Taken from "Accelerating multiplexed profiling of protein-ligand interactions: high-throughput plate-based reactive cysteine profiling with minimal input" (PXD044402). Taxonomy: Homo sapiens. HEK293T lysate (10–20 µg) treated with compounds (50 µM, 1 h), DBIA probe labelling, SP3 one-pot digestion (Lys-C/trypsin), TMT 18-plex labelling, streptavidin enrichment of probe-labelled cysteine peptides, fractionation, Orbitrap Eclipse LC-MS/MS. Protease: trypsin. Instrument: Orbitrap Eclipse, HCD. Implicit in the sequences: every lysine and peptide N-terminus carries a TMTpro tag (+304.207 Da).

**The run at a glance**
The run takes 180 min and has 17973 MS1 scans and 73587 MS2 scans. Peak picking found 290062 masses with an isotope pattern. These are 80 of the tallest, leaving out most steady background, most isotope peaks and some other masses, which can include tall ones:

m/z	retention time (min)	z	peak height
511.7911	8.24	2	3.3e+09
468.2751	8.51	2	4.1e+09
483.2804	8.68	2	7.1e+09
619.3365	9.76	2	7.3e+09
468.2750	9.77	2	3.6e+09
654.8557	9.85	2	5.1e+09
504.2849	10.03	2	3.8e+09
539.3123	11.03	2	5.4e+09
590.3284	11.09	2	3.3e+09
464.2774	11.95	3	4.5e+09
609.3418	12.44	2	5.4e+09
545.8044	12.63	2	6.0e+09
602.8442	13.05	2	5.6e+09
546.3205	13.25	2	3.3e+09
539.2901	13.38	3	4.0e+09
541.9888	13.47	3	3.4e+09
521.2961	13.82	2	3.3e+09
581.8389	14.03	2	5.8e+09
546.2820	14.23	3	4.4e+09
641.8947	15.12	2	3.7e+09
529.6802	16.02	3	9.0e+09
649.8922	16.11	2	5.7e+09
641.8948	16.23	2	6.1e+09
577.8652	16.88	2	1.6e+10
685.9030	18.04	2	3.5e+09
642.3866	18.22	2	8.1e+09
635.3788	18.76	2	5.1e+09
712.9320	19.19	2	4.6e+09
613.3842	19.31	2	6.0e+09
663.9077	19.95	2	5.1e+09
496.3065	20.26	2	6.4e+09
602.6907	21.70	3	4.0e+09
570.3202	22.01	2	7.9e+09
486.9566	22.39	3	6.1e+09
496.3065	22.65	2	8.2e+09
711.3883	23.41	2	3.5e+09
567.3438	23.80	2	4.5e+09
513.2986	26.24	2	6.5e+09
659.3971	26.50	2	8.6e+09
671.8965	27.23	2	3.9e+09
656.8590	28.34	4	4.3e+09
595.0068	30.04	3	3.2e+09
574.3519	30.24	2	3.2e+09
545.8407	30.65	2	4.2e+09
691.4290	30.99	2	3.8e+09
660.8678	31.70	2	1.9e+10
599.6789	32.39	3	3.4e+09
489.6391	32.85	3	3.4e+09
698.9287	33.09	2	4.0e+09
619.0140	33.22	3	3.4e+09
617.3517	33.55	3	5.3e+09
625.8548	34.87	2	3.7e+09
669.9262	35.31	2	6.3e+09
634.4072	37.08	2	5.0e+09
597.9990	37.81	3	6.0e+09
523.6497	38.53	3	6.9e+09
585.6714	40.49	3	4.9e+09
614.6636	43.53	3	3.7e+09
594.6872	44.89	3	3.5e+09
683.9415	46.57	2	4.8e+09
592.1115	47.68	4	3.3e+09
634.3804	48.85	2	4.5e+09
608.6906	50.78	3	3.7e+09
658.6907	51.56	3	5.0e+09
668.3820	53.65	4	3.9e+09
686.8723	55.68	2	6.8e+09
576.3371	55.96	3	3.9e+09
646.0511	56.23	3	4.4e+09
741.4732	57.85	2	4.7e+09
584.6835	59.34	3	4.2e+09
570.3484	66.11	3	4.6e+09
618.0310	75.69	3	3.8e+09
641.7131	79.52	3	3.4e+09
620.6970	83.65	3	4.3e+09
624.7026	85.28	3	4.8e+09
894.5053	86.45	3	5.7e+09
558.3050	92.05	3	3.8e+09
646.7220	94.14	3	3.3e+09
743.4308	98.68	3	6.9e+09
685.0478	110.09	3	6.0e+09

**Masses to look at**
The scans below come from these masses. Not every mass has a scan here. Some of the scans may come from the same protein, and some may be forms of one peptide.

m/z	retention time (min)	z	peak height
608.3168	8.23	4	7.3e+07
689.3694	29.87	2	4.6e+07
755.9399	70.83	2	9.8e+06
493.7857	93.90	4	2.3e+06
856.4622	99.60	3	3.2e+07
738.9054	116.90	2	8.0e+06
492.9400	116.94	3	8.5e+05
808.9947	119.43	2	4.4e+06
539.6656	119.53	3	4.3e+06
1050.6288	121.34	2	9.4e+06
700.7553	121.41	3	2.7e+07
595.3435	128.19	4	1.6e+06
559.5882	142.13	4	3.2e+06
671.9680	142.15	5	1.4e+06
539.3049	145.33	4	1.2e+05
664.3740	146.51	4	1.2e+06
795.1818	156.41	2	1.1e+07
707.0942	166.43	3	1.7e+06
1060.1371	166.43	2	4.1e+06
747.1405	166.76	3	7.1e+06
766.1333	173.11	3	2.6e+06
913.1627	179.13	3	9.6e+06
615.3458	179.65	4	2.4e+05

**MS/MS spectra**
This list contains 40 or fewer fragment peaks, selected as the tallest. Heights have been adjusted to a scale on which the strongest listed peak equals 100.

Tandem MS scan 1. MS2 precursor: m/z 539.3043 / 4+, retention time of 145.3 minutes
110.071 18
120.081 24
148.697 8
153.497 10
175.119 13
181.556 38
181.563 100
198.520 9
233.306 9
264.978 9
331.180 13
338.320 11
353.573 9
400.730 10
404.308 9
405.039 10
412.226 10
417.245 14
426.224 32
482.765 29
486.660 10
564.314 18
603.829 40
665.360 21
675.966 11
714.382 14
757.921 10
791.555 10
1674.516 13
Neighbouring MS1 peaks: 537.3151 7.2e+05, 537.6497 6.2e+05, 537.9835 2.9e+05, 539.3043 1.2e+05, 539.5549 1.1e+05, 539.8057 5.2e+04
Peptide call: YM[Oxidation]VHLLELAVTFIER (confidence 99%)
Assignments:
  110.071 H immonium
  120.081 F immonium
  175.119 y1+
  417.245 y3+
  426.224 b4++
  482.765 b5++
  564.314 y4+
  603.829 b7++
  665.360 y5+
  714.382 b3+

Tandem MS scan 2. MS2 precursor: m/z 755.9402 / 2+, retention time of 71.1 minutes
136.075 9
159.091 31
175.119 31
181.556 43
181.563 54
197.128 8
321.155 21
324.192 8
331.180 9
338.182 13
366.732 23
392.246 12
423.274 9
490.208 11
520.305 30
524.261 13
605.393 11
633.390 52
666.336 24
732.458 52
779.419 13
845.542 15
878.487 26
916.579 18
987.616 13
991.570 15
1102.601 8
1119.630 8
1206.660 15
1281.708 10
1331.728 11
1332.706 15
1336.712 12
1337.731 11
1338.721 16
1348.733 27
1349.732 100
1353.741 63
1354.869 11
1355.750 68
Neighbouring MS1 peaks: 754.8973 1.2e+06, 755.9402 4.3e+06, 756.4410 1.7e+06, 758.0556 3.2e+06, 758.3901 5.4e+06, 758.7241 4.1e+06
Peptide call: SQIVIAAWYR (confidence 99%)
Assignments:
  136.075 Y immonium
  159.091 W immonium
  175.119 y1+
  321.155 y2-NH3+
  338.182 y2+
  392.246 b1+
  520.305 b2+
  524.261 y3+
  605.393 a3+
  633.390 b3+
  666.336 y5+
  732.458 b4+
  779.419 y6+
  845.542 b5+
  878.487 y7+
  916.579 b6+
  987.616 b7+
  991.570 y8+
  1102.601 y9-NH3+
  1119.630 y9+

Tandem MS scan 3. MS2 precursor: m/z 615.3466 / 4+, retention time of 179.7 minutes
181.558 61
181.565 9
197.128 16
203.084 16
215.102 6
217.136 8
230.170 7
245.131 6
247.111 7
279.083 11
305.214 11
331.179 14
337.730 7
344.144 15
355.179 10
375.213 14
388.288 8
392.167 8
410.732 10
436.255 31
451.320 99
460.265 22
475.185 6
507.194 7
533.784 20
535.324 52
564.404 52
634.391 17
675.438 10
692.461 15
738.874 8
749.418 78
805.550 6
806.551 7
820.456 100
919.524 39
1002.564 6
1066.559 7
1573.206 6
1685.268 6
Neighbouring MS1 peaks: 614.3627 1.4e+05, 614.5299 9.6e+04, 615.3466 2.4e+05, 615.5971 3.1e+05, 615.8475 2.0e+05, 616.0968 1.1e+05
Peptide call: MVVDAVM[Oxidation]MLDDLLQLK (confidence 99%)
Assignments:
  215.102 int(VD)
  217.136 int(ML-CO)
  245.131 int(ML)
  247.111 int(VM[Oxidation])
  279.083 int(M[Oxidation]M)
  305.214 cleaved tag
  344.144 int(LDD)
  392.167 int(M[Oxidation]ML)
  436.255 b1+
  451.320 y1+
  475.185 int(MLDD)
  507.194 int(M[Oxidation]MLD)
  535.324 b2+
  564.404 y2+
  634.391 b3+
  675.438 y3-NH3+
  692.461 y3+
  749.418 b4+
  805.550 y4+
  820.456 b5+
  919.524 b6+
  1002.564 b7-CH4SO+
  1066.559 b7+

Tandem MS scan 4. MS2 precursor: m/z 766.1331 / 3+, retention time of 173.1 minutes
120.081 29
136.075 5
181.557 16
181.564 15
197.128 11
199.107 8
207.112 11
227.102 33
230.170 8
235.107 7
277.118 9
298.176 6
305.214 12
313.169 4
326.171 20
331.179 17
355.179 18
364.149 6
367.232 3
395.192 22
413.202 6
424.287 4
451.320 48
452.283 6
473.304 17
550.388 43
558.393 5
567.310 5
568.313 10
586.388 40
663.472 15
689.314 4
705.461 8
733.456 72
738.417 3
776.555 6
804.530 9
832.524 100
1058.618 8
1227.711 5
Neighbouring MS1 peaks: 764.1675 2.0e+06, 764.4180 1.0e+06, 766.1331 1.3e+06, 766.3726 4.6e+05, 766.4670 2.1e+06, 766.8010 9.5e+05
Peptide call: PALFVPEVSFELLVK (confidence 99%)
Assignments:
  120.081 F immonium
  197.128 int(VP)
  199.107 int(PE-CO)
  207.112 int(SF-CO)
  227.102 int(PE)
  235.107 int(SF)
  277.118 int(FE)
  305.214 cleaved tag
  326.171 int(VPE)
  364.149 int(SFE)
  413.202 int(PEVS)
  451.320 y1+
  473.304 b2+
  550.388 y2+
  558.393 a3+
  586.388 b3+
  663.472 y3+
  689.314 int(PEVSFE)
  705.461 a4+
  733.456 b4+
  776.555 y4+
  804.530 a5+
  832.524 b5+
  1058.618 b7+

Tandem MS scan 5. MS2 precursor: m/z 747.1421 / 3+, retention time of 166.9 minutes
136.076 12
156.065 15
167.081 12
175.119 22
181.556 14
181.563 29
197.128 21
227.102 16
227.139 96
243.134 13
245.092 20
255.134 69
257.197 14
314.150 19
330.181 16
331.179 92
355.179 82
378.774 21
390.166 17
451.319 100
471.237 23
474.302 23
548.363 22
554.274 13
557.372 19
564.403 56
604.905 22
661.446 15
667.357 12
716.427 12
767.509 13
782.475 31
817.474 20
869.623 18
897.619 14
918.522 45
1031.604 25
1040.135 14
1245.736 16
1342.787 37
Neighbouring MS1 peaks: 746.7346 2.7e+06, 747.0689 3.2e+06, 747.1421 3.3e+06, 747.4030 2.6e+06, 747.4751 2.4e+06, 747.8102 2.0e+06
Peptide call: RLPILPTLLTTLEVSLR (confidence 99%)
Assignments:
  175.119 y1+
  474.302 y4+
  548.363 b7++
  557.372 b2-NH3+
  604.905 b8++
  661.446 b9++
  716.427 y6+
  767.509 b4-NH3+
  817.474 y7+
  869.623 a5+
  897.619 b5+
  918.522 y8+
  1031.604 y9+
  1245.736 y11+
  1342.787 y12+

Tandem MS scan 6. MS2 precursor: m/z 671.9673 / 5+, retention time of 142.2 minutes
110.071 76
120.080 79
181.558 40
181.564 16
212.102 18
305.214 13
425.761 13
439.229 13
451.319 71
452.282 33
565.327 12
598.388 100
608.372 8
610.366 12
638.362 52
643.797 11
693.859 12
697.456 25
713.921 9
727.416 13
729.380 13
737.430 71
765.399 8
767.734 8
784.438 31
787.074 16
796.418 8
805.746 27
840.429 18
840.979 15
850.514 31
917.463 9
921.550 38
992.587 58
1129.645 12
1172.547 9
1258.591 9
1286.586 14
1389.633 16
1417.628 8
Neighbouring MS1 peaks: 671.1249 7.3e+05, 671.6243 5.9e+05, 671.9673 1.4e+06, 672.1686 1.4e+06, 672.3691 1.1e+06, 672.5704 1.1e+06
Peptide call: FWVLAAHPNLNLFAAGHDGGMIVFK plus a sodium ion in place of a proton (+21.982 Da), site not determined (confidence 90%)
Assignments:
  110.071 H immonium
  120.080 F immonium
  212.102 int(PN)
  305.214 cleaved tag
  439.229 int(PNLN)
  451.319 y1+
  452.282 b1+
  565.327 b7++
  598.388 y2+
  610.366 a2+
  638.362 b2+
  693.859 y10++
  697.456 y3+
  727.416 b10++
  729.380 y11++
  737.430 b3+
  767.734 b18+++
  784.438 b11++
  805.746 b20+++
  840.979 b12++
  850.514 b4+
  921.550 b5+
  992.587 b6+
  1129.645 b7+

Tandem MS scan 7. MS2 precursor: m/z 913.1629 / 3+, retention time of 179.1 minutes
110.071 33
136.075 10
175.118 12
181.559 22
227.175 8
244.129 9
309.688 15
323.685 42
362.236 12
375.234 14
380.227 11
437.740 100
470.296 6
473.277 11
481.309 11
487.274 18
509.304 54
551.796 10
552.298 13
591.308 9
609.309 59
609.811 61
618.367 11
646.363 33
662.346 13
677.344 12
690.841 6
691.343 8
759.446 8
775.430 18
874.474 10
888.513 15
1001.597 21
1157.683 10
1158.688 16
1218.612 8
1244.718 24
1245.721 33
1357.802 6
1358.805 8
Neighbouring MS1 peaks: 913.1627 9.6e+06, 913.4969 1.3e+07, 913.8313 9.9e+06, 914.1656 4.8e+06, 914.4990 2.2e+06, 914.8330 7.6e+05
Peptide call: GFHLDVEDYLSGVLILASELSR (confidence 99%)
Assignments:
  110.071 H immonium
  136.075 Y immonium
  175.118 y1+
  227.175 int(LI)
  244.129 y4-NH3++
  323.685 b3++
  362.236 b1+
  375.234 y3+
  380.227 b4++
  437.740 b5++
  481.309 a2+
  487.274 b6++
  509.304 b2+
  551.796 b7++
  552.298 b7++ isotope
  591.308 y5+
  609.309 b8++
  609.811 b8++ isotope
  618.367 a3+
  646.363 b3+
  662.346 y6+
  690.841 b9++
  691.343 b9++ isotope
  759.446 b4+
  775.430 y7+
  874.474 b5+
  888.513 y8+
  1001.597 y9+
  1157.683 y11+
  1244.718 y12+
  1245.721 y12+ isotope
  1357.802 y13+
  1358.805 y13+ isotope

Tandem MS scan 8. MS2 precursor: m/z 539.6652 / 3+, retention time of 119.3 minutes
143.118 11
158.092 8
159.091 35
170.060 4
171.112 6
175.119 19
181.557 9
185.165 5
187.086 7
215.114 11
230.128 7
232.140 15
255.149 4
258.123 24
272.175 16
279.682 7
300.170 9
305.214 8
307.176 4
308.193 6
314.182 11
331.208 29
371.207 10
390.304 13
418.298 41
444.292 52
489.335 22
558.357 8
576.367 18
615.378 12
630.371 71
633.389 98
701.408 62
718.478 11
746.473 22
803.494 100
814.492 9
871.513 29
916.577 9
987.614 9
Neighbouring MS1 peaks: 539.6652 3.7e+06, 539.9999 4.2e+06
Peptide call: IASGLGLAWIVGR (confidence 99%)
Assignments:
  143.118 int(GL-CO)
  158.092 y1-NH3+
  159.091 W immonium
  171.112 int(GL)
  175.119 y1+
  215.114 y2-NH3+
  230.128 int(AW-CO)
  232.140 y2+
  258.123 int(AW)
  272.175 int(WI-CO)
  300.170 int(WI)
  305.214 cleaved tag
  307.176 y5-NH3++
  314.182 y3-NH3+
  331.208 y3+
  371.207 int(LAW)
  390.304 a1+
  418.298 b1+
  444.292 y4+
  489.335 b2+
  558.357 b3-H2O+
  576.367 b3+
  615.378 b4-H2O+
  630.371 y5+
  633.389 b4+
  701.408 y6+
  718.478 a5+
  746.473 b5+
  803.494 b6+
  814.492 y7+
  871.513 y8+
  916.577 b7+
  987.614 b8+

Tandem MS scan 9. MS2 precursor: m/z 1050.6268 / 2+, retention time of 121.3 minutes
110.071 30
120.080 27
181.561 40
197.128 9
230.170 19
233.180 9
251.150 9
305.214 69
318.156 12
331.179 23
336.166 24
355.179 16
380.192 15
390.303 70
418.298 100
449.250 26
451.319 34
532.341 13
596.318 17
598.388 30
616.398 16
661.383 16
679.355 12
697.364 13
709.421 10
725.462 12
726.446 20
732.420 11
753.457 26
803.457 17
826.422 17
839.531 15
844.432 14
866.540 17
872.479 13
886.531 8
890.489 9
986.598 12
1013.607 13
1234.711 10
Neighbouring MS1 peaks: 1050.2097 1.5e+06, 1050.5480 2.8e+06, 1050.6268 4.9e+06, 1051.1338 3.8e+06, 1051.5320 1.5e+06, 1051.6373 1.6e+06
Peptide call: IPTHLFTFIQFK (confidence 99%)
Assignments:
  110.071 H immonium
  120.080 F immonium
  251.150 int(HL)
  305.214 cleaved tag
  318.156 int(PTH-H2O)
  336.166 int(PTH)
  390.303 a1+
  418.298 b1+
  449.250 int(PTHL)
  451.319 y1+
  596.318 int(PTHLF)
  598.388 y2+
  616.398 b3+
  697.364 int(PTHLFT)
  709.421 y3-NH3+
  725.462 a4+
  726.446 y3+
  753.457 b4+
  839.531 y4+
  866.540 b5+
  986.598 y5+
  1013.607 b6+
  1234.711 y7+

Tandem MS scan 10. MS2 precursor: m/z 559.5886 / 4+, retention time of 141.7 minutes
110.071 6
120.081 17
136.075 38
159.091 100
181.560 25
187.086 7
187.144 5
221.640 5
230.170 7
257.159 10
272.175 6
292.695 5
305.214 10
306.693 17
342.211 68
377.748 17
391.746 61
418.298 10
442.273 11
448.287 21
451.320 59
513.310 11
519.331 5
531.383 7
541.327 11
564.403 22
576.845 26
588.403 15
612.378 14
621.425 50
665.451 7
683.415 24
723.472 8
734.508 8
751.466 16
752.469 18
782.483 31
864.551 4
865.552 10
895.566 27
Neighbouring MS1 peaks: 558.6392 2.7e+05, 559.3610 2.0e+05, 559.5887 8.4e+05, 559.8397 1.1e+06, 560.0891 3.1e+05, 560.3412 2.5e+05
Peptide call: HAVAVIWAYWLGLK (confidence 99%)
Assignments:
  110.071 H immonium
  136.075 Y immonium
  159.091 W immonium
  221.640 b1++
  257.159 b2++
  305.214 cleaved tag
  306.693 b3++
  342.211 b4++
  391.746 b5++
  442.273 b1+
  448.287 b6++
  451.320 y1+
  513.310 b2+
  541.327 b7++
  564.403 y2+
  576.845 b8++
  612.378 b3+
  621.425 y3+
  683.415 b4+
  734.508 y4+
  782.483 b5+
  895.566 b6+

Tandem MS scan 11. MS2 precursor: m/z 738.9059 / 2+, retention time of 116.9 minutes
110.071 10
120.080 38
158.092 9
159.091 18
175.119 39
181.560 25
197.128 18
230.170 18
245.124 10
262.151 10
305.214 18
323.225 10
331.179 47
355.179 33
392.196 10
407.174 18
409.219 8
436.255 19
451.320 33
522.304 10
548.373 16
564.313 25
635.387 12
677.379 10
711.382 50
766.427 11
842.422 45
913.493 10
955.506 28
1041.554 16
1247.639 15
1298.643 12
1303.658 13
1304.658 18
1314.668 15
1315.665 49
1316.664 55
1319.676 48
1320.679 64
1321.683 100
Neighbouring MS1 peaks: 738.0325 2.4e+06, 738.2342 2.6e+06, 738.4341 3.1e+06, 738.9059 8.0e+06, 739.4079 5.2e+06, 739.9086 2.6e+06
Peptide call: MQFMLLFSR (confidence 99%)
Assignments:
  120.080 F immonium
  158.092 y1-NH3+
  175.119 y1+
  245.124 y2-NH3+
  262.151 y2+
  305.214 cleaved tag
  392.196 y3-NH3+
  407.174 int(QFM)
  409.219 y3+
  436.255 b1+
  522.304 y4+
  564.313 b2+
  635.387 y5+
  711.382 b3+
  766.427 y6+
  842.422 b4+
  913.493 y7+
  955.506 b5+
  1041.554 y8+

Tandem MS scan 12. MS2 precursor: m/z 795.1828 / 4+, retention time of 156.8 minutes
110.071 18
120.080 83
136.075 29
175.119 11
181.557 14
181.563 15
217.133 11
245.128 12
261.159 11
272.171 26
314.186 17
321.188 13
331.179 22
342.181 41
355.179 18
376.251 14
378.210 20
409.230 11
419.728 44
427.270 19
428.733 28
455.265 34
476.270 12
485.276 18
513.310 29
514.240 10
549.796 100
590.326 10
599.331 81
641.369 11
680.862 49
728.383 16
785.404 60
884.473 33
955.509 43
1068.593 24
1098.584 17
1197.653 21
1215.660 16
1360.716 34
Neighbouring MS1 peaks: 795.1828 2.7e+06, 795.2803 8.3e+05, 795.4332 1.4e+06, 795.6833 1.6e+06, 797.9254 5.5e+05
Peptide call: AHQNTLEVYPPFLFFLAVGGVYHPR at M+1 (confidence 99%)
Assignments:
  110.071 H immonium
  120.080 F immonium
  136.075 Y immonium
  175.119 y1+
  217.133 int(PF-CO)
  245.128 int(PF)
  261.159 int(FL)
  272.171 y2+
  321.188 b3++
  342.181 int(PPF)
  376.251 b1+
  378.210 b4++
  409.230 y3+
  419.728 b5-H2O++
  428.733 b5++
  455.265 int(PPFL)
  476.270 b6-H2O++
  485.276 b6++
  513.310 b2+
  549.796 b7++
  590.326 b8-H2O++
  599.331 b8++
  641.369 b3+
  680.862 b9++
  728.383 y6+
  785.404 y7+
  884.473 y8+
  955.509 y9+
  1068.593 y10+
  1098.584 b7+
  1197.653 b8+
  1215.660 y11+
  1360.716 b9+

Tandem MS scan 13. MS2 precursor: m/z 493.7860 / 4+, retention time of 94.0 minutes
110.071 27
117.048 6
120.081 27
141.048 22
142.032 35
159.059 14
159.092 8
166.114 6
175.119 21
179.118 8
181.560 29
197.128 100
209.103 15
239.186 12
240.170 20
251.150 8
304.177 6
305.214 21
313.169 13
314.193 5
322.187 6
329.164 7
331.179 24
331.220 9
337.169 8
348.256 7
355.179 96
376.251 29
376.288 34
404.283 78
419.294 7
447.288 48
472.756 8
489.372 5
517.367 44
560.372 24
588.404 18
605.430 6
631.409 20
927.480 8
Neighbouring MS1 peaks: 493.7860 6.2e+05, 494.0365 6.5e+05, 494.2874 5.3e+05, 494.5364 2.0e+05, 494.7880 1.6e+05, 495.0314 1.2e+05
Peptide call: AAIAFLHALWQDRR (confidence 99%)
Assignments:
  110.071 H immonium
  120.081 F immonium
  159.092 W immonium
  166.114 y2++
  175.119 y1+
  305.214 cleaved tag
  314.193 y2-NH3+
  322.187 int(LHA)
  331.220 y2+
  348.256 a1+
  376.251 b1+
  419.294 a2+
  447.288 b2+
  472.756 y7++
  560.372 b3+
  631.409 b4+
  927.480 y7-NH3+

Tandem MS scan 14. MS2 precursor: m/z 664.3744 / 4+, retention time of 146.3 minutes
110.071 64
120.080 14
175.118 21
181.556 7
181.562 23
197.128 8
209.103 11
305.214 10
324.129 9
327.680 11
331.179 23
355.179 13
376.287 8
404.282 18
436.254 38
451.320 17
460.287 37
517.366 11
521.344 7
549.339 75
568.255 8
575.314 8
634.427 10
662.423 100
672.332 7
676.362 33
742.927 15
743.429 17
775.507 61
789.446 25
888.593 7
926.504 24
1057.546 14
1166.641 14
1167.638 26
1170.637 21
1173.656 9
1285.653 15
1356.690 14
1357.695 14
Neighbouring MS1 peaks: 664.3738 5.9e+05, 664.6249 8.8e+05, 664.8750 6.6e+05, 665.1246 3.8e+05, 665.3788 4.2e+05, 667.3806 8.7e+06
Peptide call: MLLIIATTHADIMHLTDSVVR (confidence 99%)
Assignments:
  110.071 H immonium
  175.118 y1+
  209.103 int(HA)
  305.214 cleaved tag
  324.129 int(HAD)
  436.254 b1+
  460.287 y4+
  521.344 a2+
  549.339 b2+
  575.314 y5+
  634.427 a3+
  662.423 b3+
  676.362 y6+
  742.927 b11++
  743.429 b11++ isotope
  775.507 b4+
  789.446 y7+
  888.593 b5+
  926.504 y8+
  1057.546 y9+
  1170.637 y10+
  1285.653 y11+
  1356.690 y12+
  1357.695 y12+ isotope

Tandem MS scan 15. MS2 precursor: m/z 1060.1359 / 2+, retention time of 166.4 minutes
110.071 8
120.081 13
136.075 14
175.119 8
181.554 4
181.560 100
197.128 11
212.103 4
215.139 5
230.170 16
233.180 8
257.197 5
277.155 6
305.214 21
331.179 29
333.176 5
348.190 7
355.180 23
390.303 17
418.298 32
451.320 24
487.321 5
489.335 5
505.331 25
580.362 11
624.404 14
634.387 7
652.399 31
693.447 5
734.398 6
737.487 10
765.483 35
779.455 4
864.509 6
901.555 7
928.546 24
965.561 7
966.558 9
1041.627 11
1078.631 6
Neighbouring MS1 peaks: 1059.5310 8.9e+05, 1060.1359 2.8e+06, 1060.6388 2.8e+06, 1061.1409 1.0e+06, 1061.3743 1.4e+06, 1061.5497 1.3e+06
Peptide call: LSFLYLITGNLEK (confidence 99%)
Assignments:
  120.081 F immonium
  136.075 Y immonium
  197.128 int(IT-H2O)
  215.139 int(IT)
  277.155 int(LY)
  305.214 cleaved tag
  348.190 int(SFL)
  390.303 a1+
  418.298 b1+
  451.320 y1+
  487.321 b2-H2O+
  505.331 b2+
  580.362 y2+
  624.404 a3+
  634.387 b3-H2O+
  652.399 b3+
  693.447 y3+
  737.487 a4+
  765.483 b4+
  864.509 y5+
  928.546 b5+
  965.561 y6+
  966.558 y6+ isotope
  1041.627 b6+

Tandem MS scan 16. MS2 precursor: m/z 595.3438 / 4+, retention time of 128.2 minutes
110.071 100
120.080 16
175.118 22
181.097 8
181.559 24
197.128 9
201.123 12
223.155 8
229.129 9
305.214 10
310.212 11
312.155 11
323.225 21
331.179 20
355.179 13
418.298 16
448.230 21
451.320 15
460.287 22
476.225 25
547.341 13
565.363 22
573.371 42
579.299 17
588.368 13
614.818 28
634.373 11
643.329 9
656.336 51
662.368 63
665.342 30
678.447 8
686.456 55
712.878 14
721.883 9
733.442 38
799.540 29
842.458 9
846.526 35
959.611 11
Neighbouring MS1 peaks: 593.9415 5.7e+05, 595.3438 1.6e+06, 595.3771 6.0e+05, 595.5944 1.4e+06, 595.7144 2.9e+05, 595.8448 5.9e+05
Peptide call: Q[Ammonia-loss]NLHFTEATLHLLLTLAR (confidence 55%) or QN[Ammonia-loss]LHFTEATLHLLLTLAR (confidence 10%)
Assignments for the first candidate:
  110.071 H immonium
  120.080 F immonium
  175.118 y1+
  229.129 y2-NH3+
  305.214 cleaved tag
  460.287 y4+
  573.371 y5+
  579.299 b7++
  614.818 b8++
  656.336 b9-H2O++
  665.342 b9++
  686.456 y6+
  712.878 b10-H2O++
  721.883 b10++
  799.540 y7+

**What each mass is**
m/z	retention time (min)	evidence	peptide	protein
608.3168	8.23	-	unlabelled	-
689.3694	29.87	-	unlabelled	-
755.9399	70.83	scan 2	SQIVIAAWYR	MYO1B
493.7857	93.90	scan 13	AAIAFLHALWQDRR	NUP188
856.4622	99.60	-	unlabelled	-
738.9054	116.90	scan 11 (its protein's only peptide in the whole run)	MQFMLLFSR	AP1S2 (rests on one peptide)
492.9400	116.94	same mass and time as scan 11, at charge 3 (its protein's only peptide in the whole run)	MQFMLLFSR	AP1S2 (rests on one peptide)
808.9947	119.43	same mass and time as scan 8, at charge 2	IASGLGLAWIVGR	MGST3
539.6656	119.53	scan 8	IASGLGLAWIVGR	MGST3
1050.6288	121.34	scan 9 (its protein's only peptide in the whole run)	IPTHLFTFIQFK	RO60 (rests on one peptide)
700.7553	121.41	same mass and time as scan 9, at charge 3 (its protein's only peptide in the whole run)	IPTHLFTFIQFK	RO60 (rests on one peptide)
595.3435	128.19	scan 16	Q[Ammonia-loss]NLHFTEATLHLLLTLAR (uncertain)	NUP188, if the peptide is right
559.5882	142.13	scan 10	HAVAVIWAYWLGLK	MYO1B
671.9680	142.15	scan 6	FWVLAAHPNLNLFAAGHDGGMIVFK, carrying a sodium ion in place of a proton (+21.982 Da) at an undetermined site	COPA
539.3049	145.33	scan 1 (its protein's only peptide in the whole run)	YM[Oxidation]VHLLELAVTFIER	HAUS2 (rests on one peptide)
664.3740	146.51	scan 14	MLLIIATTHADIMHLTDSVVR	NUP188
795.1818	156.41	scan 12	AHQNTLEVYPPFLFFLAVGGVYHPR at M+1	MGST3
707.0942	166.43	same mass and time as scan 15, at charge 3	LSFLYLITGNLEK	COPA
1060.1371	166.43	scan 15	LSFLYLITGNLEK	COPA
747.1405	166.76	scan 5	RLPILPTLLTTLEVSLR	NUP188
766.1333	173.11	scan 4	PALFVPEVSFELLVK	DNM1L
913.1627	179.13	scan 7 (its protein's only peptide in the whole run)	GFHLDVEDYLSGVLILASELSR	TSN (rests on one peptide)
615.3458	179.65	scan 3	MVVDAVM[Oxidation]MLDDLLQLK	CCT7

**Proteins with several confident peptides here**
- Scans 2 and 10: 2 peptides of Unconventional myosin-Ib (MYO1B, O43795). These scans cover residues 730-739 and 839-852 of its 1136 residues.
- Scans 5, 13 and 14: 3 peptides of Nucleoporin NUP188 (NUP188, Q5SRE5). These scans cover residues 983-996, 1109-1129 and 1309-1325 of its 1749 residues. Scan 16 may belong here too.
- Scans 6 and 15: 2 peptides of Coatomer subunit alpha (COPA, P53621). These scans cover residues 294-318 and 703-715 of its 1224 residues.
- Scans 8 and 12: 2 peptides of Glutathione S-transferase 3, mitochondrial (MGST3, O14880). These scans cover residues 60-97 of its 152 residues.